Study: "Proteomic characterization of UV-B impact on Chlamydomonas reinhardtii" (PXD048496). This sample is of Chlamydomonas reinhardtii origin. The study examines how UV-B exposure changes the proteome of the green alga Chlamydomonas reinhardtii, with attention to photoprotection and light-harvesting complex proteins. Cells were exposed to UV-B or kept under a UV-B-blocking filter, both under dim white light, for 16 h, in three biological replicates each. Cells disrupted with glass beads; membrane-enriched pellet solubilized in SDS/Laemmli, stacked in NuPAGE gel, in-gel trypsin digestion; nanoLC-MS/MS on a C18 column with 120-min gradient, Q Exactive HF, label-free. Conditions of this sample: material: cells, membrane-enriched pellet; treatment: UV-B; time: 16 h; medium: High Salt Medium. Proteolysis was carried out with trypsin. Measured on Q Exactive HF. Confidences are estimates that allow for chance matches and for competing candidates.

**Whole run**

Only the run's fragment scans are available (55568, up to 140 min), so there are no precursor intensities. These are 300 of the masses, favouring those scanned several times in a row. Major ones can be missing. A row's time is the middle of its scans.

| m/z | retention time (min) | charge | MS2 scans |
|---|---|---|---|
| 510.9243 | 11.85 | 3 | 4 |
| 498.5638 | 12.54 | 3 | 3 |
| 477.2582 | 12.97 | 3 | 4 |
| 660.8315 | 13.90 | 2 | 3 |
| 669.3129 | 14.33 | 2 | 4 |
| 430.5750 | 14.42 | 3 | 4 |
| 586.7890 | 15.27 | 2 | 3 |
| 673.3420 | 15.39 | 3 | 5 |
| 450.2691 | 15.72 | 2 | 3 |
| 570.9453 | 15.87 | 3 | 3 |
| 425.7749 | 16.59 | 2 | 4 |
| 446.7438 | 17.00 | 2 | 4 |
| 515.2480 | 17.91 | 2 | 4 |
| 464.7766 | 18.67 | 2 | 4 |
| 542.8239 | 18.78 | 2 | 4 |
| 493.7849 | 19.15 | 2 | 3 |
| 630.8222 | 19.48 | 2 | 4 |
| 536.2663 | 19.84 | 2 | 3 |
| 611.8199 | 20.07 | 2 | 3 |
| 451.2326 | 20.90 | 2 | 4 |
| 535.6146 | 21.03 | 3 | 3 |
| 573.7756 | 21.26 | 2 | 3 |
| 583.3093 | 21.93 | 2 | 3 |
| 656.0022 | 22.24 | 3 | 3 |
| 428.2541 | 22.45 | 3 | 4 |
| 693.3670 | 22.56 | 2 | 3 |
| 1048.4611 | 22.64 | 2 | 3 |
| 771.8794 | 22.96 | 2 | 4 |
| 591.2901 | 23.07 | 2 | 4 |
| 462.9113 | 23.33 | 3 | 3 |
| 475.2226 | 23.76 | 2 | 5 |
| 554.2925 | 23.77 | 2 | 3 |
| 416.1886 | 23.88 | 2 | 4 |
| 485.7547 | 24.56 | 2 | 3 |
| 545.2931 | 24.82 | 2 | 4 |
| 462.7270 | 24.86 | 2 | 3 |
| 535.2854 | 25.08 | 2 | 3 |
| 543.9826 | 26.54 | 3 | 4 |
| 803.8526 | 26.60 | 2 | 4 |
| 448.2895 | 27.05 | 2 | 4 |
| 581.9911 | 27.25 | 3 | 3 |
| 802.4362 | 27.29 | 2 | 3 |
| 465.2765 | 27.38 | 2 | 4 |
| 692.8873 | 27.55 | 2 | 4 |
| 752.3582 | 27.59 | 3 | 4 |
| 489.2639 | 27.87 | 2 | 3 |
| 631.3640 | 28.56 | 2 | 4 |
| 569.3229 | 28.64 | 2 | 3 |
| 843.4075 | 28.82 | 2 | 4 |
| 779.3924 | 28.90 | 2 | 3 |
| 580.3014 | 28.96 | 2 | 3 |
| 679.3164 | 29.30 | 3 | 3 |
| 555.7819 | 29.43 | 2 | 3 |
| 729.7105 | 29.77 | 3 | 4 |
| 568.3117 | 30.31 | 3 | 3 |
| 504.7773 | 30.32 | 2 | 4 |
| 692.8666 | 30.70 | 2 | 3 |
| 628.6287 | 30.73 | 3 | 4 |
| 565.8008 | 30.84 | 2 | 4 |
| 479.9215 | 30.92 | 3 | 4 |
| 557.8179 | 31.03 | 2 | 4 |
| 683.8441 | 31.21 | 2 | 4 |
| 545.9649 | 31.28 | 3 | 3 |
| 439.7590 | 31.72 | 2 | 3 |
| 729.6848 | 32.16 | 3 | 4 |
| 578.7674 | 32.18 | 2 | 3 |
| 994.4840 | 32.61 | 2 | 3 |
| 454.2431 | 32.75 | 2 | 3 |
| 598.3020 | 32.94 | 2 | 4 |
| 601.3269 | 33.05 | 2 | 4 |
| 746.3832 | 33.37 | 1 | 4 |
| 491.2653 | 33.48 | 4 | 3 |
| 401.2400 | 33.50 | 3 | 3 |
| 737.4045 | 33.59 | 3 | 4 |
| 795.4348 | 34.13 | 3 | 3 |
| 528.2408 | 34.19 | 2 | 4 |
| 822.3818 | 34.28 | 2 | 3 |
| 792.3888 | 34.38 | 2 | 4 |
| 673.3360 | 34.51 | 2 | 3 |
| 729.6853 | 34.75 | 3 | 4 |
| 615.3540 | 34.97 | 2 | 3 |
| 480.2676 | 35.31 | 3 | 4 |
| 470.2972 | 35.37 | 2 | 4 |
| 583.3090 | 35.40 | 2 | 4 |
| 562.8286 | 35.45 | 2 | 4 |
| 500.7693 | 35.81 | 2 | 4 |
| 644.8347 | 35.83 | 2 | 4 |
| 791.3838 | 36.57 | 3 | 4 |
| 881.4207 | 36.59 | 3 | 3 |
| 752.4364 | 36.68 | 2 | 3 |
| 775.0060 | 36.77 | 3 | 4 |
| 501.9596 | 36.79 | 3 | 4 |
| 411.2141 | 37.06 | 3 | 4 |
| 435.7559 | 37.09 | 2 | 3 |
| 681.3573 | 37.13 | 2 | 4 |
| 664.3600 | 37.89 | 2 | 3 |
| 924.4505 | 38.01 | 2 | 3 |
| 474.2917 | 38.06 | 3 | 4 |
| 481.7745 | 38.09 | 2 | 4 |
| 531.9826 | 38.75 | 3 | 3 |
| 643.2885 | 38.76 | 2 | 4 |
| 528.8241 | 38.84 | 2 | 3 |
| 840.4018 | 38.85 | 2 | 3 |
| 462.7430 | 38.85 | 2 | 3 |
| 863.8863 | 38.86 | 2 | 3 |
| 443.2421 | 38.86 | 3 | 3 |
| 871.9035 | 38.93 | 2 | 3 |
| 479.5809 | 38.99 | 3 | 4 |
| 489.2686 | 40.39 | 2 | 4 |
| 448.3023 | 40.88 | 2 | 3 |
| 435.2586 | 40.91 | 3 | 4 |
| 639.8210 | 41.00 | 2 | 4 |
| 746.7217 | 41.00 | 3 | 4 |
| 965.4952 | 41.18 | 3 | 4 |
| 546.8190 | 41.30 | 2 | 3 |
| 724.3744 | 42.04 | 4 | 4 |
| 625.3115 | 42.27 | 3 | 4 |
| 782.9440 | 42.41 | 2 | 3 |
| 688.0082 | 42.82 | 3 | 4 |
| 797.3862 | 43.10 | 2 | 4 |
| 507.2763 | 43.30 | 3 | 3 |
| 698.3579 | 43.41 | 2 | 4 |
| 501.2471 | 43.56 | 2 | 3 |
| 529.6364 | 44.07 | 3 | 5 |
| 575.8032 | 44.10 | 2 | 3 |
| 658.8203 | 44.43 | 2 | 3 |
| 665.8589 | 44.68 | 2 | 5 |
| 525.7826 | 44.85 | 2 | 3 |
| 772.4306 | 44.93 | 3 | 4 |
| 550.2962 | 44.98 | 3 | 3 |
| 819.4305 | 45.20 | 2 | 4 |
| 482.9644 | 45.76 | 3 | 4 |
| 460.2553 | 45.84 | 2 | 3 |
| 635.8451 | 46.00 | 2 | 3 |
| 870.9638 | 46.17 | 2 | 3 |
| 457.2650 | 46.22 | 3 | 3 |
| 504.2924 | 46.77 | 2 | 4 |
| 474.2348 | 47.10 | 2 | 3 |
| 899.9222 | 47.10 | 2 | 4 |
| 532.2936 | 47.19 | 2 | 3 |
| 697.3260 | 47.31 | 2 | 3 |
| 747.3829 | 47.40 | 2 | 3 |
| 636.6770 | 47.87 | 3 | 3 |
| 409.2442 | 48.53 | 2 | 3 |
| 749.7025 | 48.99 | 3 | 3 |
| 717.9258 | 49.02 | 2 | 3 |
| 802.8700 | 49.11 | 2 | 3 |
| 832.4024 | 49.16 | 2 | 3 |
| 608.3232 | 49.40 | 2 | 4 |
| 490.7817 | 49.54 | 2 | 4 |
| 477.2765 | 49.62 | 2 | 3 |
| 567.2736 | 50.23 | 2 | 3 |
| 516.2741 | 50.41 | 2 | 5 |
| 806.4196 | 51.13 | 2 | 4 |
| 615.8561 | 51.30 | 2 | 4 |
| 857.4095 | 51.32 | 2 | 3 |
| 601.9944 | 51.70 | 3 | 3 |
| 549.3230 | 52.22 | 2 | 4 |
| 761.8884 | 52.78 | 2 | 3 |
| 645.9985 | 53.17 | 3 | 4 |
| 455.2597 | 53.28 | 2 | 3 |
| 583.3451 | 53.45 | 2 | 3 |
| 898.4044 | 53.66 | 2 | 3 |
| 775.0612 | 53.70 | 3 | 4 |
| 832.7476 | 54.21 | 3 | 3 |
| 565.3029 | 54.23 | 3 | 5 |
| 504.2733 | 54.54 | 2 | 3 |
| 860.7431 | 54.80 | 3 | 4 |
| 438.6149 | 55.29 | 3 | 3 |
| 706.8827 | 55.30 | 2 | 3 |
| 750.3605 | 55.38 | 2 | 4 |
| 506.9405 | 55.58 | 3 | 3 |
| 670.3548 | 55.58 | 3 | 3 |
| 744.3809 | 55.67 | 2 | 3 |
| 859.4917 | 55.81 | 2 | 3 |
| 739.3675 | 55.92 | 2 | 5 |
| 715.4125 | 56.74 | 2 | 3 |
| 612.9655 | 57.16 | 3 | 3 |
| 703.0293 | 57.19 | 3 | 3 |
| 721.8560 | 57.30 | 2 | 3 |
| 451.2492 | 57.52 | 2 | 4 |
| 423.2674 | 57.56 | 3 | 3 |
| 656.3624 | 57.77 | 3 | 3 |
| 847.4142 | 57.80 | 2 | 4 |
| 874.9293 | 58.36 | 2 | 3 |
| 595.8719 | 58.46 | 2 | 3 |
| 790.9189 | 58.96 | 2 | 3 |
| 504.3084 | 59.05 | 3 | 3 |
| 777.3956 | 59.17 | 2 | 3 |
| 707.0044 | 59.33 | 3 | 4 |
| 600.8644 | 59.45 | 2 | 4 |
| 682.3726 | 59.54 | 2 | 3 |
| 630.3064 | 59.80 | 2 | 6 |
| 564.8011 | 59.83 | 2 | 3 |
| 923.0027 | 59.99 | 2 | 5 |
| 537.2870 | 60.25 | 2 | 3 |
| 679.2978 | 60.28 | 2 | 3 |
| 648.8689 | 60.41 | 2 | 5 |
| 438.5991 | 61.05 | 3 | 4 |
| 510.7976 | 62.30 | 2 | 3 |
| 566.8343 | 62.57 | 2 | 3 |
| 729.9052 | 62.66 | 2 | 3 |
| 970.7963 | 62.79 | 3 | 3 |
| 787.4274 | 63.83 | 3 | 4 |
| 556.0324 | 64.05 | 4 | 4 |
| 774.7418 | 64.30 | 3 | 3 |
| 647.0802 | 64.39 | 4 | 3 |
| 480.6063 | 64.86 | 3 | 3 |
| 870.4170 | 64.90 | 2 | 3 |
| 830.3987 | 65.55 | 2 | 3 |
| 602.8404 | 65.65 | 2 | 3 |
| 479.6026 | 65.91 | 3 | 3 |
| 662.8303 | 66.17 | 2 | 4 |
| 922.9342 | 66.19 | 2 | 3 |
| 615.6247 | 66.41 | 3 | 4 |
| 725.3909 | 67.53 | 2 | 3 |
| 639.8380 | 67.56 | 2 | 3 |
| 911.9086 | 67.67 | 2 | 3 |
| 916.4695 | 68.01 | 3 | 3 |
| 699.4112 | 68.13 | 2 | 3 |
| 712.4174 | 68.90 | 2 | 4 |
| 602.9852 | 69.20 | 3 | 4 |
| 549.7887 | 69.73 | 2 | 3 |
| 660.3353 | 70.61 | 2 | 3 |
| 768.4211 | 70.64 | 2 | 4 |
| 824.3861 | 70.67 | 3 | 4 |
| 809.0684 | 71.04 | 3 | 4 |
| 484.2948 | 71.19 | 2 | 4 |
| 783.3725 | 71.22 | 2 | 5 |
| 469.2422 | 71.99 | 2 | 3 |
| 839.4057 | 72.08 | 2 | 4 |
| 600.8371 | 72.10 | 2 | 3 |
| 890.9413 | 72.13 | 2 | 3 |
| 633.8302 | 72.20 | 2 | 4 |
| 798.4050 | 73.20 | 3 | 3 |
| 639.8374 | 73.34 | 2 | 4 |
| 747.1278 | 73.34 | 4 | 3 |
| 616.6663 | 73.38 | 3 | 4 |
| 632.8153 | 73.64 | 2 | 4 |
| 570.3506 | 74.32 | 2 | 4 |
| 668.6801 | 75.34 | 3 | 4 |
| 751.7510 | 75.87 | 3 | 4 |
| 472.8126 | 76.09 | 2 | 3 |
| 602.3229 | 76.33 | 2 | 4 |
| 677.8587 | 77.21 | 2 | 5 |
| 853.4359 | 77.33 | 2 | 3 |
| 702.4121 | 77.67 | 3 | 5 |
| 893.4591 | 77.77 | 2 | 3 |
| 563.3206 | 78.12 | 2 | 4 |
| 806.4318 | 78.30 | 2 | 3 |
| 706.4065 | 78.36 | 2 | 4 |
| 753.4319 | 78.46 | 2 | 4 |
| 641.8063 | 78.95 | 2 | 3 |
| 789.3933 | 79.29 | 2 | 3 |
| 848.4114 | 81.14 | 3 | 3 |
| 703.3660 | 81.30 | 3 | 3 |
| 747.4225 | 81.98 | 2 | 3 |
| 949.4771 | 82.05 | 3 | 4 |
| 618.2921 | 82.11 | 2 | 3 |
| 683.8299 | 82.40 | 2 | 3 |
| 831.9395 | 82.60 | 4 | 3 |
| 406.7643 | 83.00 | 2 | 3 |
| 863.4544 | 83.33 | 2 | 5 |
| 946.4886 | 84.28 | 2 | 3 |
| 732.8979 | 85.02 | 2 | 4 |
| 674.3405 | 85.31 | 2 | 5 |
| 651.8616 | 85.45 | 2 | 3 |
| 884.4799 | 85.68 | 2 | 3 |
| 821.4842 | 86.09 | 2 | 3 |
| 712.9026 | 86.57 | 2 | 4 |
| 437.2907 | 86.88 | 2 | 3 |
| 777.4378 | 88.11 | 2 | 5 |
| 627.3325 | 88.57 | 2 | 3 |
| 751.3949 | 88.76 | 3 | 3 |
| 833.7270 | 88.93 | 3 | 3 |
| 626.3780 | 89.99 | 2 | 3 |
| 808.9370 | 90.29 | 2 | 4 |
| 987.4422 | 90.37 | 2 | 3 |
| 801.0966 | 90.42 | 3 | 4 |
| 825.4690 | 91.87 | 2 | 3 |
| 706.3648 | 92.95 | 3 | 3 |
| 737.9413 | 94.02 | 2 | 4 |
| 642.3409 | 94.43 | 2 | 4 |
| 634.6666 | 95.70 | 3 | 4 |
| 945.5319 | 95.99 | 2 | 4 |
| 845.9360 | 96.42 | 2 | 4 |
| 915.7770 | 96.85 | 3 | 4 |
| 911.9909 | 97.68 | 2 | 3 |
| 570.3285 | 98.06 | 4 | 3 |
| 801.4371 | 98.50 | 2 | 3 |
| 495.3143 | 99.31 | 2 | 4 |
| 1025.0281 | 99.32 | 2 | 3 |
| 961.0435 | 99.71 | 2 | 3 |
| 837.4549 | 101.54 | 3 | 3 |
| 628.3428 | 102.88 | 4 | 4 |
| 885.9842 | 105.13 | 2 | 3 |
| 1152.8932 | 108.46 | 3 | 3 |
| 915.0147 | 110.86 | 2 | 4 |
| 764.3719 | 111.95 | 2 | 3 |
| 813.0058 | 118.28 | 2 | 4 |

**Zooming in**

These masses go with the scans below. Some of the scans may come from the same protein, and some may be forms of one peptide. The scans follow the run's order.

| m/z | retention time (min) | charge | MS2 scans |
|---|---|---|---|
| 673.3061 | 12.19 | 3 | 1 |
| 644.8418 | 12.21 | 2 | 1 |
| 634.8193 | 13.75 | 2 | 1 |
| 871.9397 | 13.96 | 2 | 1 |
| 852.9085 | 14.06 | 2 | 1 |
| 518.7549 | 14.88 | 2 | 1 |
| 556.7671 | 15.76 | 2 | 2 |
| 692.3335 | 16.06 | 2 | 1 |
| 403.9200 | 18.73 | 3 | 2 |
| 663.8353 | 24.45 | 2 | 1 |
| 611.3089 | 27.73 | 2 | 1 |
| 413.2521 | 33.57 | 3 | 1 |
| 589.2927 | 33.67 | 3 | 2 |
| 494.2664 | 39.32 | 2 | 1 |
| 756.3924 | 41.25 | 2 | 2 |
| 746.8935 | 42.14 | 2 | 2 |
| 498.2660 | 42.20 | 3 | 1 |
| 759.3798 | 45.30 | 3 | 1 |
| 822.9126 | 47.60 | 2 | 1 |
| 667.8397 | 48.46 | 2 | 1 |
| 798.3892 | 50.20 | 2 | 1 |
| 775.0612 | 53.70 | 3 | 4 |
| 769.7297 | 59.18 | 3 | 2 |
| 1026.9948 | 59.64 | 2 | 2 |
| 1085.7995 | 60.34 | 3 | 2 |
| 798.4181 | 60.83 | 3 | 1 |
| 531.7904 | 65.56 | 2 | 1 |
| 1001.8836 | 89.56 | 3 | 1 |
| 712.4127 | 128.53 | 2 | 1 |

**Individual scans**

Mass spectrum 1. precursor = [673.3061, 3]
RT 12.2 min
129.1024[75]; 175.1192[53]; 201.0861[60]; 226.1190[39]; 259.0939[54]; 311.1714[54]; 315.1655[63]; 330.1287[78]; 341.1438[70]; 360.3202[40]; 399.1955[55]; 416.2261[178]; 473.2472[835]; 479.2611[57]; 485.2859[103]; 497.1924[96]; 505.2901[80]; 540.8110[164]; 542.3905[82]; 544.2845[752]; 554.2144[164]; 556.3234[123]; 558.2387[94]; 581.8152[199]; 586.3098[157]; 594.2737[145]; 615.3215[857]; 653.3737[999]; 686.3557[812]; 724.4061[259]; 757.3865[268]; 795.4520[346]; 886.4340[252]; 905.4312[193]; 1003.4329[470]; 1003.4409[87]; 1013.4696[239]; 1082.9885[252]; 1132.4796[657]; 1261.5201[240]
Peptide candidates:
1. GSSQKGEEEAEEAAAAGPSGR (confidence 90%)
Source protein: Uncharacterized protein (CHLRE_16g649600v5, A8J9J7)
Fragment assignments: y(1) at 175.1192, int EA at 201.0861, int AGP at 226.1190, int EE at 259.0939, int KGE at 315.1655, int EEA at 330.1287, y(4)-NH3 at 399.1955, y(4) at 416.2261, y(5) at 473.2472, y(6) at 544.2845, y(7) at 615.3215, y(8) at 686.3557, y(10) at 886.4340, b(10) at 1003.4329, b(11) at 1132.4796, b(12) at 1261.5201

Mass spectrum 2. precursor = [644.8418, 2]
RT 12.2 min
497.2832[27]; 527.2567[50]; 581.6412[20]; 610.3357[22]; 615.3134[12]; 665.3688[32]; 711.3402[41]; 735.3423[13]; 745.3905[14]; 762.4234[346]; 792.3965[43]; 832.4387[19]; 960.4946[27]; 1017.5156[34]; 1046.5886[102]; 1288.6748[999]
Peptide candidates:
1. [Acetyl]-AEQRPPAPAGPR (confidence 99%)
Source protein: U2A'/phosphoprotein 32 family A C-terminal domain-containing protein (CHLRE_16g679600v5, A0A2K3CV63)
Fragment assignments: y(5) at 497.2832, b(4) at 527.2567, y(7) at 665.3688, y(8)-NH3 at 745.3905, y(8) at 762.4234, b(7) at 792.3965, b(9) at 960.4946, b(10) at 1017.5156, y(10) at 1046.5886, parent at 1288.6748

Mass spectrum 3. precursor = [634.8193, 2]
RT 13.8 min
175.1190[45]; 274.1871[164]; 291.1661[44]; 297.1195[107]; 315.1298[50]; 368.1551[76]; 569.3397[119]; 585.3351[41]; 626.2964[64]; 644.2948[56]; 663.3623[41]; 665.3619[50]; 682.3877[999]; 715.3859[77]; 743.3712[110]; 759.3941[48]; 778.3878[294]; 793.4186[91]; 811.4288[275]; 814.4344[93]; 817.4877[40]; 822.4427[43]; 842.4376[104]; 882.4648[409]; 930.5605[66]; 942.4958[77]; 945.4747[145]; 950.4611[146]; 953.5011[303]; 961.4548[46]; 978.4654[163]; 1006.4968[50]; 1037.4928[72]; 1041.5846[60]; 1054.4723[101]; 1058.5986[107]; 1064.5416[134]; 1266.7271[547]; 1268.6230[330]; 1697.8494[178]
Peptide candidates:
1. EGQAAEPPVDVR isolated at M+1 (confidence 90%)
Source protein: Uncharacterized protein (CHLRE_02g111800v5, A0A2K3E312)
Fragment assignments: y(1) at 175.1190, y(2) at 274.1871, b(3)-H2O at 297.1195, b(3) at 315.1298, b(4)-H2O at 368.1551, y(5) at 585.3351, y(6)-NH3 at 665.3619, y(6) at 682.3877, y(7)-H2O at 793.4186, y(7) at 811.4288, y(8) at 882.4648, y(9) at 953.5011, y(10)-NH3 at 1064.5416

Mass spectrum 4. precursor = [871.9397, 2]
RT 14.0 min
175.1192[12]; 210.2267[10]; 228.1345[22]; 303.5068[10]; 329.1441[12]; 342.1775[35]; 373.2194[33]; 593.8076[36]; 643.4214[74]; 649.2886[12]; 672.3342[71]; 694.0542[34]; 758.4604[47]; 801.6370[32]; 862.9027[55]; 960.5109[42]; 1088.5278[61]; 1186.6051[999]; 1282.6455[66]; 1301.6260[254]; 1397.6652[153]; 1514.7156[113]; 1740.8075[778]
Peptide candidates:
1. VQNVDPESDDGLAVKR isolated at M+1 (confidence 99%)
Source protein: Mitochondrial NADH:ubiquinone oxidoreductase 19 kDa subunit (CHLRE_02g100200v5, Q6QAY1)
Fragment assignments: y(1) at 175.1192, b(2) at 228.1345, int NVD at 329.1441, b(3) at 342.1775, y(11)^2 at 593.8076, y(6) at 643.4214, y(9) at 960.5109, y(11) at 1186.6051, y(12) at 1301.6260

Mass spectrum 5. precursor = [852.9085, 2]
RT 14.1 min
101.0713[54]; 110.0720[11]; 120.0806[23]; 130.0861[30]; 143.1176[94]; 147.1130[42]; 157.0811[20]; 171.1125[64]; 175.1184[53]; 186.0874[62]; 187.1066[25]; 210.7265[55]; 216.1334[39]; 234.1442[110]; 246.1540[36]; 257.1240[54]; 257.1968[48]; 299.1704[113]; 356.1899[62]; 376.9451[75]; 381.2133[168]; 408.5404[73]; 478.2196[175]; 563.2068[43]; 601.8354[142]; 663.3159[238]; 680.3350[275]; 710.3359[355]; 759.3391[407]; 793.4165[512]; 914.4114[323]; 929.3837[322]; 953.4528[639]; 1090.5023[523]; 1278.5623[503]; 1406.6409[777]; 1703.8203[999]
Peptide candidates:
1. GIQGATSHC[Carbamidomethyl]LGQNFSK (confidence 99%)
Source protein: proline--tRNA ligase (CHLRE_10g429100v5, A0A2K3D9Q8)
Fragment assignments: Imm-Q at 101.0713, Imm-H at 110.0720, Imm-F at 120.0806, y(1)-NH3 at 130.0861, a(2) at 143.1176, y(1) at 147.1130, b(2) at 171.1125, int QG at 186.0874, y(2)-H2O at 216.1334, y(2) at 234.1442, int QGA at 257.1240, b(3) at 299.1704, b(4) at 356.1899, y(3) at 381.2133, y(6)-NH3 at 663.3159, y(6) at 680.3350, y(14)-NH3^2 at 759.3391, y(7) at 793.4165, y(8) at 953.4528, y(9) at 1090.5023, y(13) at 1406.6409

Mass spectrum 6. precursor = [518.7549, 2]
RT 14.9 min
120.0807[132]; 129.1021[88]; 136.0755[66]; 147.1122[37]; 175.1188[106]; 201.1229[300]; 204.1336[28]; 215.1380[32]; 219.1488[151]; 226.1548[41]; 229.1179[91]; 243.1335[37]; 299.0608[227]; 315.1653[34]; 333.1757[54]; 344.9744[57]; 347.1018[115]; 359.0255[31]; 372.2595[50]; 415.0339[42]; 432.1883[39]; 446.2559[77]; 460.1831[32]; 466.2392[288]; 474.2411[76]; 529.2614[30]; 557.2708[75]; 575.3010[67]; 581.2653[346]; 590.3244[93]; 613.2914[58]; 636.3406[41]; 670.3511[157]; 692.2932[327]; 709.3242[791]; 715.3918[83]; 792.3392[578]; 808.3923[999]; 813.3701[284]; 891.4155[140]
Peptide candidates:
1. DIVQDYQR (confidence 99%)
Source protein: Mitochondrial NADH:ubiquinone oxidoreductase 19 kDa subunit (CHLRE_02g100200v5, Q6QAY1)
Fragment assignments: Imm-Y at 136.0755, y(1) at 175.1188, a(2) at 201.1229, b(2) at 229.1179, y(3) at 466.2392, y(4) at 581.2653, y(5)-NH3 at 692.2932, y(5) at 709.3242, y(6) at 808.3923
Probable second peptide in the scan: FVGC[Carbamidomethyl]EIEGK (2+, m/z 519.75): y(1) at 147.1122, y(2) at 204.1336, y(3) at 333.1757, y(4) at 446.2559, y(5) at 575.3010, y(8) at 891.4155

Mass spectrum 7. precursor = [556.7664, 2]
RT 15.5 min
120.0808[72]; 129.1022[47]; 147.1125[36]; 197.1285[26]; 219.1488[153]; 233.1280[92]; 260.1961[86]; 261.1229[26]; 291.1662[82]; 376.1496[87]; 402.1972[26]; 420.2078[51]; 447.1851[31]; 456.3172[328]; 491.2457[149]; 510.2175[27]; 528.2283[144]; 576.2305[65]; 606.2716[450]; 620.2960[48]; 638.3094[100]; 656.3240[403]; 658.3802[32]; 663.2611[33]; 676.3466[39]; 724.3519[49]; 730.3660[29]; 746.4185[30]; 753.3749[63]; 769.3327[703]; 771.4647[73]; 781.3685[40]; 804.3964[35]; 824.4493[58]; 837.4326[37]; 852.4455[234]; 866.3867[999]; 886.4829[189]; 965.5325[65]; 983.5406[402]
Peptide candidates:
1. FVPYDAESGK (confidence 99%)
Source protein: Uncharacterized protein (CHLRE_12g510400v5, A8IKN8)
Fragment assignments: Imm-F at 120.0808, y(1)-H2O at 129.1022, y(1) at 147.1125, int VP at 197.1285, a(2) at 219.1488, int PY-CO at 233.1280, int PY at 261.1229, y(3) at 291.1662, int PYD at 376.1496, y(4)-H2O at 402.1972, y(4) at 420.2078, int PYDA at 447.1851, y(5) at 491.2457, int PYDAE at 576.2305, y(6) at 606.2716, int PYDAES at 663.2611, y(7) at 769.3327, y(8) at 866.3867
Probable second peptide in the scan: KPDLSDPVLK (2+, m/z 556.32): y(2) at 260.1961, y(4) at 456.3172, b(6) at 656.3240, y(6) at 658.3802, b(7) at 753.3749, y(7) at 771.4647, b(8) at 852.4455, y(8) at 886.4829, b(9) at 965.5325, y(9) at 983.5406

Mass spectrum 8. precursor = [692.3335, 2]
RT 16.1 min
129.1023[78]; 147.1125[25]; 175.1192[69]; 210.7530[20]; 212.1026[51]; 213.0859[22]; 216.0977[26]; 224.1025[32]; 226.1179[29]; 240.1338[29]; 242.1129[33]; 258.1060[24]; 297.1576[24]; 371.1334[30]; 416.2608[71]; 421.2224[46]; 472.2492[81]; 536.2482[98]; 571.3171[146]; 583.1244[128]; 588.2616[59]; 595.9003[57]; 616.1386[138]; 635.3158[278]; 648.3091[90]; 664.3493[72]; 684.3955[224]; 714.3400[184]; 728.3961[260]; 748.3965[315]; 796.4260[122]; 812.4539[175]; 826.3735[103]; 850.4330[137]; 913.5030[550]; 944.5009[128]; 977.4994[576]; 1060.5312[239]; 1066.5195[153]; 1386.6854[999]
Peptide candidates:
1. GTTM[Oxidation]TQIVDM[Oxidation]VR (confidence 99%)
Source protein: amidophosphoribosyltransferase (CHLRE_05g234638v5, A0A2K3DSL4)
Fragment assignments: y(1) at 175.1192, b(3)-H2O at 242.1129, y(3) at 421.2224, y(4)-CH4SO at 472.2492, y(4) at 536.2482, y(5)-CH4SO at 571.3171, y(5) at 635.3158, y(6) at 748.3965, y(8)-CH4SO at 913.5030, y(8) at 977.4994

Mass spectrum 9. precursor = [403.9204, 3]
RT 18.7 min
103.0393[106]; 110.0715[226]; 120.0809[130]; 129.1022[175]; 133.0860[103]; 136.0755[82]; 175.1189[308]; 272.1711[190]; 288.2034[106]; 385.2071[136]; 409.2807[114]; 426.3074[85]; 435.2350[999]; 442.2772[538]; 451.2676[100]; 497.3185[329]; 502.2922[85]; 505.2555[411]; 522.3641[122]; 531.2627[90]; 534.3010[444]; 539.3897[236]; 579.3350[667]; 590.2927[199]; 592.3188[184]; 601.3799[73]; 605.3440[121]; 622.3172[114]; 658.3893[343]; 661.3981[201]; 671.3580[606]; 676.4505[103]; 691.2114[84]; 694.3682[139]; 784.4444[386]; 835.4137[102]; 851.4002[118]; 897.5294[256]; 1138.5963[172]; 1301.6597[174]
Peptide candidates:
1. KAIIIHVPYR (confidence 99%)
Source protein: 40S ribosomal protein S7 (CHLRE_12g498900v5, A8JGI9)
Fragment assignments: Imm-H at 110.0715, Imm-Y at 136.0755, y(1) at 175.1189, b(4)-NH3 at 409.2807, b(4) at 426.3074, y(3) at 435.2350, b(5)-NH3 at 522.3641, y(4) at 534.3010, b(5) at 539.3897, y(5) at 671.3580, b(6) at 676.4505, y(6) at 784.4444, y(7) at 897.5294

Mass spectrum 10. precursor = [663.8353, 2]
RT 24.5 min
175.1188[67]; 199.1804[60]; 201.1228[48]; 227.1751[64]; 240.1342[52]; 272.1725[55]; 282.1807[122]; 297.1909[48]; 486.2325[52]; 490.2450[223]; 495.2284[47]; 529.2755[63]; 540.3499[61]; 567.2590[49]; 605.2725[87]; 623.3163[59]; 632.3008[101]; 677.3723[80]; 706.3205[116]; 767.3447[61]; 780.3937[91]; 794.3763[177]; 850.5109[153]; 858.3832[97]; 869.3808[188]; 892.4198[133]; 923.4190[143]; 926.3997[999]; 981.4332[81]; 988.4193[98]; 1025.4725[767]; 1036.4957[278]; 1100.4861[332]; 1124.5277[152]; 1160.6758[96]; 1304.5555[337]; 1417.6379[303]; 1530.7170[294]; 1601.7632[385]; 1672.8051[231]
Peptide candidates:
1. VTVVGYTDMPSR isolated at M+2 (confidence 99%)
Source protein: NAD(P) transhydrogenase, mitochondrial (CHLRE_01g054500v5, A8JCP5)
Fragment assignments: y(1) at 175.1188, b(2) at 201.1228, b(3)-H2O at 282.1807, y(4) at 490.2450, y(5) at 605.2725, y(6) at 706.3205, y(7) at 869.3808, y(8) at 926.3997, y(9) at 1025.4725, y(10) at 1124.5277

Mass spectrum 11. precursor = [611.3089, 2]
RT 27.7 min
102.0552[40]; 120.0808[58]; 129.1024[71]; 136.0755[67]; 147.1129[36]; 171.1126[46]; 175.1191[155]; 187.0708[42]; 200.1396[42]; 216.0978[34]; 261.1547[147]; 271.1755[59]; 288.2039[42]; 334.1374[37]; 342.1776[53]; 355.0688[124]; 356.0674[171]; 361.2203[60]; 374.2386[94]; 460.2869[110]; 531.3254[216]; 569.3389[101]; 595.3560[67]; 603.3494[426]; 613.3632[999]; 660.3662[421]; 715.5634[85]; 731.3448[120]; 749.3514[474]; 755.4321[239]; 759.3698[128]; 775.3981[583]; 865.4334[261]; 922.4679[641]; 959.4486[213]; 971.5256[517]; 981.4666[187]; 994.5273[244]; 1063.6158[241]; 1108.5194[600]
Peptide candidates:
1. LGEFDEAVVSR (confidence 99%)
Source protein: ABC transporter domain-containing protein (CHLRE_10g439000v5, A0A2K3DAD7)
Fragment assignments: Imm-E at 102.0552, Imm-F at 120.0808, b(2) at 171.1126, y(1) at 175.1191, int GEF at 334.1374, y(3) at 361.2203, y(4) at 460.2869, y(5) at 531.3254, y(6) at 660.3662, y(7) at 775.3981, y(8) at 922.4679, y(10) at 1108.5194

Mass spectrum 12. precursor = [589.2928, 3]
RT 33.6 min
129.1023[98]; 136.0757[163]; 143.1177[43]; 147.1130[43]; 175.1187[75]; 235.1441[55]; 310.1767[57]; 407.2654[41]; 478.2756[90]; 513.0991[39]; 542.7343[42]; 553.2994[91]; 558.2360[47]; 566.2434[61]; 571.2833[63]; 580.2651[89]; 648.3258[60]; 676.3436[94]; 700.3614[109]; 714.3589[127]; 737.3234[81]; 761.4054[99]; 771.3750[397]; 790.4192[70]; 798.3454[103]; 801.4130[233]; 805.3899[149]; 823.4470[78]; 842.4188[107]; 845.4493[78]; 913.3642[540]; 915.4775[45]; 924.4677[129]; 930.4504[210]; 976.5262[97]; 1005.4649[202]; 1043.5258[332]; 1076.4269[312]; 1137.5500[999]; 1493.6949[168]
Peptide candidates:
1. NSTEYKLETFGSVYK (confidence 99%)
Source protein: 40S ribosomal protein S7 (CHLRE_12g498900v5, A8JGI9)
Fragment assignments: y(1)-H2O at 129.1023, Imm-Y at 136.0757, y(1) at 147.1130, y(2) at 310.1767, y(4)-H2O at 478.2756, y(5) at 553.2994, y(6) at 700.3614, y(7) at 801.4130, y(8) at 930.4504, y(9) at 1043.5258

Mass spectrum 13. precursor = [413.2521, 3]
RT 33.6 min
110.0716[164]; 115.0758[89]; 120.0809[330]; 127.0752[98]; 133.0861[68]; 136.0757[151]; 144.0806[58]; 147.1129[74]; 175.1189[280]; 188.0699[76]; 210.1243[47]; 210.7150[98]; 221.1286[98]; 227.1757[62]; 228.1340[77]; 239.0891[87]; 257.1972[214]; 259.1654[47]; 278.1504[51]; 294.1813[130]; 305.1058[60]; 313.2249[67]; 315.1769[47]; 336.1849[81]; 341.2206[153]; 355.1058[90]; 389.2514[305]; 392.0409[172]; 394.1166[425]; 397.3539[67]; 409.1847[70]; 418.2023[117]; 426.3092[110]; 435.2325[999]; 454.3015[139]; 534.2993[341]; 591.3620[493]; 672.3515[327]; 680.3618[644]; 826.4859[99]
Relative to scan 9, the neutral mass is about 28.00 Da heavier. Recurring here: scan 9's y(1), y(3) and y(4). Shifted by that mass: that scan's b(4) to 454.3015.
Peptide candidates:
1. [Formyl]-KAIIIHVPYR (confidence 85%)
Source protein: 40S ribosomal protein S7 (CHLRE_12g498900v5, A8JGI9)
Fragment assignments: Imm-H at 110.0716, Imm-Y at 136.0757, y(1) at 175.1189, b(2)-H2O at 210.1243, b(2) at 228.1340, a(3) at 313.2249, y(5)^2 at 336.1849, b(3) at 341.2206, a(4) at 426.3092, y(3) at 435.2325, b(4) at 454.3015, y(4) at 534.2993

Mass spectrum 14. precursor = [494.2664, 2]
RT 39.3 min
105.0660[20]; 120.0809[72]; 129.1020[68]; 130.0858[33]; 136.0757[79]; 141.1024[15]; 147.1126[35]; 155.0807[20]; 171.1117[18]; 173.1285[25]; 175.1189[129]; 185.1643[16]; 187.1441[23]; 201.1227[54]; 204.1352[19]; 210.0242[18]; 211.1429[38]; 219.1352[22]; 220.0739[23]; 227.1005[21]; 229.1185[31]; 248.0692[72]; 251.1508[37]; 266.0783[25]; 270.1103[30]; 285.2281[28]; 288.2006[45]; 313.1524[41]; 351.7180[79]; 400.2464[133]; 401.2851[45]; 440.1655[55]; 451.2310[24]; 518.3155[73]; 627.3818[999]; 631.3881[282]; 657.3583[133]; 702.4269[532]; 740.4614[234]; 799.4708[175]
Peptide candidates:
1. SC[Carbamidomethyl]LPELLR (confidence 98%)
Source protein: Uncharacterized protein (CHLRE_12g540400v5, A8IYU6)
Fragment assignments: y(1) at 175.1189, int LP at 211.1429, a(2) at 220.0739, int PE at 227.1005, b(2) at 248.0692, y(2) at 288.2006, y(3) at 401.2851, y(5) at 627.3818, y(6) at 740.4614

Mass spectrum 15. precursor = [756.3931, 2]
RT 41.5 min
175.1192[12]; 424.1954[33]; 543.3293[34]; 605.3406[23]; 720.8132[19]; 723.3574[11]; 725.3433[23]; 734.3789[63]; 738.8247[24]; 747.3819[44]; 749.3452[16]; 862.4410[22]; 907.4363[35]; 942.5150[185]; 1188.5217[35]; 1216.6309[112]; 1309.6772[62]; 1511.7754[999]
Peptide candidates:
1. [Gln->pyro-Glu]-QGPWTPTRPGYLR (confidence 60%)
Source protein: heme oxygenase (biliverdin-producing) (CHLRE_10g423500v5, A0A2K3D9D4), if the peptide is right
Fragment assignments: y(1) at 175.1192, y(5) at 605.3406, parent-H2O^2 at 747.3819, b(8) at 907.4363, y(8)-NH3 at 942.5150, parent at 1511.7754

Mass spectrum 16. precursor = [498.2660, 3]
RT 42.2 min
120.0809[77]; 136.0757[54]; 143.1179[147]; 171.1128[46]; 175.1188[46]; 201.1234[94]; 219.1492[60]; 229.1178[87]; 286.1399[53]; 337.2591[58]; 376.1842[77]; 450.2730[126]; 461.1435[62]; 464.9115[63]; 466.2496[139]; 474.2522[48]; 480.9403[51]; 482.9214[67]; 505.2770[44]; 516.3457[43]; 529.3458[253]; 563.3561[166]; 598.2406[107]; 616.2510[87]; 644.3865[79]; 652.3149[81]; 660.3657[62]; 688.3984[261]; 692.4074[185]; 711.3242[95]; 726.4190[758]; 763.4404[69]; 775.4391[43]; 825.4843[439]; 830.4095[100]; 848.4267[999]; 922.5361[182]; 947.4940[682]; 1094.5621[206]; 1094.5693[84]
Peptide candidates:
1. GLDLFVC[Carbamidomethyl]GDQIKK (confidence 99%)
Source protein: aspartate-semialdehyde dehydrogenase (CHLRE_09g389689v5, A8J173)
Fragment assignments: Imm-F at 120.0809, a(2) at 143.1179, b(2) at 171.1128, b(3) at 286.1399, int DLF at 376.1842, int C[Carbamidomethyl]GDQ at 461.1435, y(8)^2 at 474.2522, y(4) at 516.3457, y(6) at 688.3984, y(7)-H2O at 830.4095, y(7) at 848.4267, y(8) at 947.4940, y(9) at 1094.5693
Probable second peptide in the scan: APVYIGFVK (2+, m/z 497.29): y(4) at 450.2730, y(5) at 563.3561, y(6) at 726.4190, y(7) at 825.4843, y(8) at 922.5361

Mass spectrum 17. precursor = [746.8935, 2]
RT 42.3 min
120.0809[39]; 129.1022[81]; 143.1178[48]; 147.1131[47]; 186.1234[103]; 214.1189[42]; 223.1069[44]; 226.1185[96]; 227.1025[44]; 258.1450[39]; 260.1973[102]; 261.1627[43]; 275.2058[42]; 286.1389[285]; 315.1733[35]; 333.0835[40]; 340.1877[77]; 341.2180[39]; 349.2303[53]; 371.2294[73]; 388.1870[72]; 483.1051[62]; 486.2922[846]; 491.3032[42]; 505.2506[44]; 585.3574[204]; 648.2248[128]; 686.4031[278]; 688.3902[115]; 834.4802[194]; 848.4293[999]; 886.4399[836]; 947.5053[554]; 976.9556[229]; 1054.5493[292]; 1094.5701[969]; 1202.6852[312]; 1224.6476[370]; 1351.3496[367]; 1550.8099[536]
Same neutral mass as scan 16, in a different charge state and at about the same time. Recurring here: that scan's b(3), y(6), y(7), y(8) and y(9).
Peptide candidates:
1. GLDLFVC[Carbamidomethyl]GDQIKK (confidence 99%)
Source protein: aspartate-semialdehyde dehydrogenase (CHLRE_09g389689v5, A8J173)
Fragment assignments: Imm-F at 120.0809, y(1)-H2O at 129.1022, a(2) at 143.1178, y(1) at 147.1131, a(3) at 258.1450, y(2) at 275.2058, b(3) at 286.1389, int C[Carbamidomethyl]GD at 333.0835, y(6) at 688.3902, y(7) at 848.4293, y(8) at 947.5053, y(9) at 1094.5701

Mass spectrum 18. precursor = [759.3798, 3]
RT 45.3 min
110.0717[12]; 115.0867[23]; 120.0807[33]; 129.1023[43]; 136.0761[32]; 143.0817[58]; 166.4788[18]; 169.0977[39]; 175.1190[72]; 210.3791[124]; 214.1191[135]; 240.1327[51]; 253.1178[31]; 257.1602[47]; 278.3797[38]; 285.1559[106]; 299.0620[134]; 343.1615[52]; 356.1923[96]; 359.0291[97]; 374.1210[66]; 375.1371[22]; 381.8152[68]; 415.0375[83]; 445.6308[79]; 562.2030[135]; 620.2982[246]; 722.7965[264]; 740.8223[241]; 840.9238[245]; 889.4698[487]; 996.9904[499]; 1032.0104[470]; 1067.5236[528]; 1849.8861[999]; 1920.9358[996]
Peptide candidates:
1. AAAAAAAVDRAEGFDGLVSTAGER (confidence 90%)
Source protein: Uncharacterized protein (CHLRE_04g221550v5, A0A2K3DUD0)
Fragment assignments: a(2) at 115.0867, Imm-F at 120.0807, b(2) at 143.0817, y(1) at 175.1190, b(3) at 214.1191, a(4) at 257.1602, b(4) at 285.1559, b(5) at 356.1923, y(6) at 620.2982, y(9) at 889.4698, y(21)^2 at 1032.0104, y(22)^2 at 1067.5236, y(18) at 1849.8861, y(19) at 1920.9358

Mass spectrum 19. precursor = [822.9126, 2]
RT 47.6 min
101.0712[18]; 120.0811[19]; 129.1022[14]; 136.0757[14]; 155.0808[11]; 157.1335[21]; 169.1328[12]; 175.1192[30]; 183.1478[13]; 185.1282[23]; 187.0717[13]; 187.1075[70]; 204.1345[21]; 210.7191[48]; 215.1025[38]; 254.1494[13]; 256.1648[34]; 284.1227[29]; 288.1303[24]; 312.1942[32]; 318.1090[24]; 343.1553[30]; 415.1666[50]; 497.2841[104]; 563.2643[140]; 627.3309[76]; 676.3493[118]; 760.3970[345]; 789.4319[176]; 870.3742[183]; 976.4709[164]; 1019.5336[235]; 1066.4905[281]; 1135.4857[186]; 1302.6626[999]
Peptide candidates:
1. DVQPGEMVIITEEGK (confidence 99%)
Source protein: amidophosphoribosyltransferase (CHLRE_05g234638v5, A0A2K3DSL4)
Fragment assignments: Imm-Q at 101.0712, y(1)-H2O at 129.1022, int PG at 155.0808, int GE at 187.0717, a(2) at 187.1075, y(2) at 204.1345, b(2) at 215.1025, int PGE at 284.1227, int GEM at 318.1090, b(3) at 343.1553, int PGEM at 415.1666, y(5) at 563.2643, y(6) at 676.3493, y(7) at 789.4319, y(9) at 1019.5336, y(12) at 1302.6626

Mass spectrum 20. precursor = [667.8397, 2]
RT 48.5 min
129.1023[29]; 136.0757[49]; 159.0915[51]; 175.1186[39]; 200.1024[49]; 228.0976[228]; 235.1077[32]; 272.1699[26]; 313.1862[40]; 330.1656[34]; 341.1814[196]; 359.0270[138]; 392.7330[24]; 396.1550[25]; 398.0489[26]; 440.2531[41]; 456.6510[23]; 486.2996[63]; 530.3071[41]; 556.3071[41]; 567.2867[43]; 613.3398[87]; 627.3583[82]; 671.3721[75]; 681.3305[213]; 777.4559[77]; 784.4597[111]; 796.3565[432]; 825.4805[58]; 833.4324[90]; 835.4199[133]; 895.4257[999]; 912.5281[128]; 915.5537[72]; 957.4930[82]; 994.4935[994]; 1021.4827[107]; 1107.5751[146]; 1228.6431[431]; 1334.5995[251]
Peptide candidates:
1. [Formyl]-AGAIVVDNSSAFR (confidence 75%)
Source protein: aspartate-semialdehyde dehydrogenase (CHLRE_09g389689v5, A8J173), if the peptide is right
Fragment assignments: y(1) at 175.1186, a(3) at 200.1024, b(3) at 228.0976, a(4) at 313.1862, b(4) at 341.1814, b(5) at 440.2531, y(5) at 567.2867, y(6) at 681.3305, y(7) at 796.3565, y(8) at 895.4257, y(9) at 994.4935, y(10) at 1107.5751

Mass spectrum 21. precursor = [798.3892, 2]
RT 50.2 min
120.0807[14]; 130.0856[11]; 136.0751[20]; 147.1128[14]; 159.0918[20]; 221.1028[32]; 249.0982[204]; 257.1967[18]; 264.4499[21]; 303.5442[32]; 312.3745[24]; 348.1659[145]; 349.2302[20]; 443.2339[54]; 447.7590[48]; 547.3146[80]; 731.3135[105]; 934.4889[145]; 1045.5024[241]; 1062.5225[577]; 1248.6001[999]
Peptide candidates:
1. [Gln->pyro-Glu]-QHVWQNSWGLTTR (confidence 90%)
Source protein: proline--tRNA ligase (CHLRE_10g429100v5, A0A2K3D9Q8)
Fragment assignments: Imm-W at 159.0918, a(2) at 221.1028, b(2) at 249.0982, b(3) at 348.1659, y(5) at 547.3146, y(8) at 934.4889, y(9)-NH3 at 1045.5024, y(9) at 1062.5225, y(10) at 1248.6001

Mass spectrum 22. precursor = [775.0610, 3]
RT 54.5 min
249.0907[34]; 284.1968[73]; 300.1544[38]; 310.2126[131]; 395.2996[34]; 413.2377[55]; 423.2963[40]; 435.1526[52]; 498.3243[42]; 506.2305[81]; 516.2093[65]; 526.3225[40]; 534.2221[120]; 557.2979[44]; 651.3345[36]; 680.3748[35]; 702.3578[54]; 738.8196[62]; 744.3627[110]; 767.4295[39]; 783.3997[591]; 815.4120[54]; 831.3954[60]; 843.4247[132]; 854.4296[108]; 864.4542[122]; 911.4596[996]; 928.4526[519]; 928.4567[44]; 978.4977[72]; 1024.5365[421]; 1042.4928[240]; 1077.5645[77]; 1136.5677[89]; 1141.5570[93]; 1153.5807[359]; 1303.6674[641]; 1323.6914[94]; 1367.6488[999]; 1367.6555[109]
Peptide candidates:
1. M[Oxidation]TEGVPLVIPEVNPEAM[Oxidation]SHIK (confidence 99%)
Source protein: aspartate-semialdehyde dehydrogenase (CHLRE_09g389689v5, A8J173)
Fragment assignments: b(2) at 249.0907, b(4) at 435.1526, b(5)-H2O at 516.2093, b(5) at 534.2221, y(6) at 702.3578, b(7) at 744.3627, y(7) at 831.3954, b(8) at 843.4247, y(8)-CH4SO at 864.4542, y(8) at 928.4567, y(9)-CH4SO at 978.4977, y(9) at 1042.4928, y(10)-CH4SO at 1077.5645, y(10) at 1141.5570, y(12)-CH4SO at 1303.6674, y(12) at 1367.6555

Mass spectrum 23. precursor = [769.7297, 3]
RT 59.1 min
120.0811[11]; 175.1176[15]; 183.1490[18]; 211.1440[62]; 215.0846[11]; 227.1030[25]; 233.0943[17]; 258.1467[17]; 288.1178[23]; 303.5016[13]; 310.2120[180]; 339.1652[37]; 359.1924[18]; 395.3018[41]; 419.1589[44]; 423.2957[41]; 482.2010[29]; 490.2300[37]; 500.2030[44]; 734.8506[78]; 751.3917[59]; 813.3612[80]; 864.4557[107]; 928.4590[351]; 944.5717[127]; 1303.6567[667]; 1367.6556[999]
Relative to scan 22, the neutral mass is about 15.99 Da lighter. Shared peaks include that scan's y(8) and y(12). Shifted by that mass: that scan's b(2) to 233.0943, b(4) to 419.1589.
Peptide candidates:
1. MTEGVPLVIPEVNPEAM[Oxidation]SHIK (confidence 60%)
Source protein: aspartate-semialdehyde dehydrogenase (CHLRE_09g389689v5, A8J173), if the peptide is right
Fragment assignments: int PL-CO at 183.1490, int PL at 211.1440, b(2)-H2O at 215.0846, int PE at 227.1030, b(2) at 233.0943, int TEG at 288.1178, int VPL at 310.2120, b(4) at 419.1589, int PLVI at 423.2957, y(8)-CH4SO at 864.4557, y(8) at 928.4590, y(12)-CH4SO at 1303.6567, y(12) at 1367.6556

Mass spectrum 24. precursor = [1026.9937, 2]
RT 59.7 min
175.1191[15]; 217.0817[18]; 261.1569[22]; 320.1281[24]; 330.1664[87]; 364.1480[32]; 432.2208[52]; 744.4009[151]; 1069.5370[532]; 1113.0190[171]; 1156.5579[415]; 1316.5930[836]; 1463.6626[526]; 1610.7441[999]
Peptide candidates:
1. TDIIFFC[Carbamidomethyl]SPNNPTGAAATR (confidence 99%)
Source protein: Aminotransferase class I/classII large domain-containing protein (CHLRE_17g734200v5, A8IW39)
Fragment assignments: y(1) at 175.1191, b(2) at 217.0817, b(3) at 330.1664, y(8) at 744.4009, y(11) at 1069.5370, y(12) at 1156.5579, y(13) at 1316.5930, y(14) at 1463.6626, y(15) at 1610.7441

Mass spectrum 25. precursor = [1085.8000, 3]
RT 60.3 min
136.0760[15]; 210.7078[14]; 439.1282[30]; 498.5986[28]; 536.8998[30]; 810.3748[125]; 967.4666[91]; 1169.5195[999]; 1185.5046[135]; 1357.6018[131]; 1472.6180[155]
Peptide candidates:
1. ALASHIC[Carbamidomethyl]VDC[Carbamidomethyl]GYIYC[Carbamidomethyl]DSTPFDDTAANYR (confidence 60%)
Source protein: Uncharacterized protein (CHLRE_12g510400v5, A8IKN8), if the peptide is right
Fragment assignments: Imm-Y at 136.0760, int YC[Carbamidomethyl]D at 439.1282, y(7) at 810.3748, b(9) at 967.4666, y(10) at 1169.5195, y(12) at 1357.6018, y(13) at 1472.6180

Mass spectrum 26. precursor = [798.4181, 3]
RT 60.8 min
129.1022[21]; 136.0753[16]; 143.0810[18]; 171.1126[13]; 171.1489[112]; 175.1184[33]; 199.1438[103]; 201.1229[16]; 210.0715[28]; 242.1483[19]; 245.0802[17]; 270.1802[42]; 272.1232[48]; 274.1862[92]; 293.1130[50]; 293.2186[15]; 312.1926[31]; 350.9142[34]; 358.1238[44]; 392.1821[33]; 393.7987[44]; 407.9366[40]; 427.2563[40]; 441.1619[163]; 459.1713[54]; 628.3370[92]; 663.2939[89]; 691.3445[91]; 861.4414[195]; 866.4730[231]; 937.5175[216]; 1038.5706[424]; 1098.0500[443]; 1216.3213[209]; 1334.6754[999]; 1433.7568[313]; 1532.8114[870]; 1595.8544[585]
Peptide candidates:
1. VVAAEYEVVVVDKEATSVTDAAK (confidence 60%)
Source protein: Translation initiation factor IF-2, chloroplastic (CHLRE_07g341850v5, A0A2K3DKN2), if the peptide is right
Fragment assignments: y(1)-H2O at 129.1022, Imm-Y at 136.0753, int AA at 143.0810, int VA at 171.1126, a(2) at 171.1489, b(2) at 199.1438, y(2)-NH3 at 201.1229, int VAA at 242.1483, b(3) at 270.1802, int AAE at 272.1232, int EY at 293.1130, int YEV at 392.1821, int EVVV at 427.2563, b(8) at 861.4414, y(21)^2 at 1098.0500, y(13) at 1334.6754, y(14) at 1433.7568, y(15) at 1532.8114

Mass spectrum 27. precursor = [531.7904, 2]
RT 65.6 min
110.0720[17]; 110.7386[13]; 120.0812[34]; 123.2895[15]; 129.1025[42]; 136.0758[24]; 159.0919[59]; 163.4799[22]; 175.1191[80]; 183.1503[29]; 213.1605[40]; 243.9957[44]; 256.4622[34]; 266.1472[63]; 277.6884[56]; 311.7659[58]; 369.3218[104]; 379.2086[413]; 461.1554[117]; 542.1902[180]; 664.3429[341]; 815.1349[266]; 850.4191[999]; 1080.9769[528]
Peptide candidates:
1. LVWGIDGFR (confidence 98%)
Source protein: Uncharacterized protein (CHLRE_03g177350v5, A8IDT3)
Fragment assignments: Imm-F at 120.0812, Imm-W at 159.0919, y(1) at 175.1191, b(2) at 213.1605, y(3) at 379.2086, y(6) at 664.3429, y(7) at 850.4191

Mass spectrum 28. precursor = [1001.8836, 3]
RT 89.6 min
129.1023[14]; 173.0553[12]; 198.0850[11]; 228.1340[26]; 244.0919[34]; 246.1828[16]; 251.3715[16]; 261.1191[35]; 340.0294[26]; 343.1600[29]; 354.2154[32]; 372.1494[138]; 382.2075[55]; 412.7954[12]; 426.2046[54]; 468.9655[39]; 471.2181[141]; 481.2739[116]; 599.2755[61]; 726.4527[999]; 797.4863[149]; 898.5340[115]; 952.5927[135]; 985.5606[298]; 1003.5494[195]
Peptide candidates:
1. DGAQVQVDIDKPLGLVLEQSTAPGGGLVVK (confidence 90%)
Source protein: Uncharacterized protein (CHLRE_12g510400v5, A8IKN8)
Fragment assignments: y(1)-H2O at 129.1023, b(2) at 173.0553, int QV at 228.1340, b(3) at 244.0919, y(2) at 246.1828, int QVD at 343.1600, b(4) at 372.1494, int PGGGL at 382.2075, b(5) at 471.2181, int PGGGLV at 481.2739, b(6) at 599.2755, y(8) at 726.4527, y(9) at 797.4863, y(10) at 898.5340, y(11) at 985.5606

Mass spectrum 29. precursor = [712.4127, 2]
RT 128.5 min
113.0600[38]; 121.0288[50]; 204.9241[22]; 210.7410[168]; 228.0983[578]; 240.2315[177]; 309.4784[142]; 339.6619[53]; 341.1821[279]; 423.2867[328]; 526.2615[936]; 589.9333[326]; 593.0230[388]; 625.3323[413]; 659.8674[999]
Peptide candidates:
1. [Formyl]-GAALNAVQIAELLL (confidence 40%)
Source protein: aspartate-semialdehyde dehydrogenase (CHLRE_09g389689v5, A8J173), if the peptide is right
Fragment assignments: b(3) at 228.0983, b(4) at 341.1821, b(6) at 526.2615, b(7) at 625.3323

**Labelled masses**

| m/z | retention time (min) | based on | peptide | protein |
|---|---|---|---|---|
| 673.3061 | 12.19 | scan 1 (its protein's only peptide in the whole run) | GSSQKGEEEAEEAAAAGPSGR | Uncharacterized protein (A8J9J7) (rests on one peptide) |
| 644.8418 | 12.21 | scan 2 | [Acetyl]-AEQRPPAPAGPR | U2A'/phosphoprotein 32 family A C-terminal domain-containing protein (A0A2K3CV63) |
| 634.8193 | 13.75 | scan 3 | EGQAAEPPVDVR isolated at M+1 | Uncharacterized protein (A0A2K3E312) |
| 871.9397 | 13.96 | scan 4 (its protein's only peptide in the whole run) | VQNVDPESDDGLAVKR isolated at M+1 | Mitochondrial NADH:ubiquinone oxidoreductase 19 kDa subunit (Q6QAY1) (rests on one peptide) |
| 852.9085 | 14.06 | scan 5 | GIQGATSHC[Carbamidomethyl]LGQNFSK | proline--tRNA ligase (A0A2K3D9Q8) |
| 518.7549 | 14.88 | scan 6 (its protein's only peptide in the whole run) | DIVQDYQR | Mitochondrial NADH:ubiquinone oxidoreductase 19 kDa subunit (Q6QAY1) (rests on one peptide) |
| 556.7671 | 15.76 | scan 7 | FVPYDAESGK | Uncharacterized protein (A8IKN8) |
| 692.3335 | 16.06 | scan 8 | GTTM[Oxidation]TQIVDM[Oxidation]VR | amidophosphoribosyltransferase (A0A2K3DSL4) |
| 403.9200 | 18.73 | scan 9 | KAIIIHVPYR | 40S ribosomal protein S7 (A8JGI9) |
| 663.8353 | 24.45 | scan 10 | VTVVGYTDMPSR isolated at M+2 | NAD(P) transhydrogenase, mitochondrial (A8JCP5) |
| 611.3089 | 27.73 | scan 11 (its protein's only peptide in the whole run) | LGEFDEAVVSR | ABC transporter domain-containing protein (A0A2K3DAD7) (rests on one peptide) |
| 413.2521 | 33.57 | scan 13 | [Formyl]-KAIIIHVPYR | 40S ribosomal protein S7 (A8JGI9) |
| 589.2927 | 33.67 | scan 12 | NSTEYKLETFGSVYK | 40S ribosomal protein S7 (A8JGI9) |
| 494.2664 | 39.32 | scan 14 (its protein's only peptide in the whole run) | SC[Carbamidomethyl]LPELLR | Uncharacterized protein (A8IYU6) (rests on one peptide) |
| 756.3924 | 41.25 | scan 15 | [Gln->pyro-Glu]-QGPWTPTRPGYLR (uncertain) | heme oxygenase (biliverdin-producing) (A0A2K3D9D4), if the peptide is right |
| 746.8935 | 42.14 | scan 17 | GLDLFVC[Carbamidomethyl]GDQIKK | aspartate-semialdehyde dehydrogenase (A8J173) |
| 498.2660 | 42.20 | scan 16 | GLDLFVC[Carbamidomethyl]GDQIKK | aspartate-semialdehyde dehydrogenase (A8J173) |
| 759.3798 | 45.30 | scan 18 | AAAAAAAVDRAEGFDGLVSTAGER | Uncharacterized protein (A0A2K3DUD0) |
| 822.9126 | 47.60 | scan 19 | DVQPGEMVIITEEGK | amidophosphoribosyltransferase (A0A2K3DSL4) |
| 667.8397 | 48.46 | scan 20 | [Formyl]-AGAIVVDNSSAFR (uncertain) | aspartate-semialdehyde dehydrogenase (A8J173), if the peptide is right |
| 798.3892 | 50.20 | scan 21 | [Gln->pyro-Glu]-QHVWQNSWGLTTR | proline--tRNA ligase (A0A2K3D9Q8) |
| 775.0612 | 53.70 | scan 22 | M[Oxidation]TEGVPLVIPEVNPEAM[Oxidation]SHIK | aspartate-semialdehyde dehydrogenase (A8J173) |
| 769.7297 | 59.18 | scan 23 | MTEGVPLVIPEVNPEAM[Oxidation]SHIK (uncertain) | aspartate-semialdehyde dehydrogenase (A8J173), if the peptide is right |
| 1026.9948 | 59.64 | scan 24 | TDIIFFC[Carbamidomethyl]SPNNPTGAAATR | Aminotransferase class I/classII large domain-containing protein (A8IW39) |
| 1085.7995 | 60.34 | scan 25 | ALASHIC[Carbamidomethyl]VDC[Carbamidomethyl]GYIYC[Carbamidomethyl]DSTPFDDTAANYR (uncertain) | Uncharacterized protein (A8IKN8), if the peptide is right |
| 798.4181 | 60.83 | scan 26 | VVAAEYEVVVVDKEATSVTDAAK (uncertain) | Translation initiation factor IF-2, chloroplastic (A0A2K3DKN2), if the peptide is right |
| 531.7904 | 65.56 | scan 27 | LVWGIDGFR | Uncharacterized protein (A8IDT3) |
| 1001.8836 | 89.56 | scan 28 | DGAQVQVDIDKPLGLVLEQSTAPGGGLVVK | Uncharacterized protein (A8IKN8) |
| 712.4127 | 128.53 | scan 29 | [Formyl]-GAALNAVQIAELLL (only a guess) | aspartate-semialdehyde dehydrogenase (A8J173), if the peptide is right |

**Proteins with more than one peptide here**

- Scans 4 and 6: 2 peptides of Mitochondrial NADH:ubiquinone oxidoreductase 19 kDa subunit (CHLRE_02g100200v5, Q6QAY1). These scans cover residues 115-130 and 134-141 of its 197 residues.
- Scans 5 and 21: 2 peptides of proline--tRNA ligase (CHLRE_10g429100v5, A0A2K3D9Q8). These scans cover residues 280-295 and 309-321 of its 546 residues.
- Scans 7 and 28: 2 peptides of Uncharacterized protein (CHLRE_12g510400v5, A8IKN8). These scans cover residues 40-69 and 191-200 of its 232 residues. Scan 25 may belong here too.
- Scans 8 and 19: 2 peptides of amidophosphoribosyltransferase (CHLRE_05g234638v5, A0A2K3DSL4). These scans cover residues 316-330 and 462-473 of its 598 residues.
- Scans 9, 12 and 13: 2 peptides of 40S ribosomal protein S7 (CHLRE_12g498900v5, A8JGI9). These scans cover residues 61-70 and 163-177 of its 194 residues.
- Scans 16, 17 and 22: 2 peptides of aspartate-semialdehyde dehydrogenase (CHLRE_09g389689v5, A8J173). These scans cover residues 131-151 and 344-356 of its 370 residues. Scans 20, 23 and 29 may belong here too.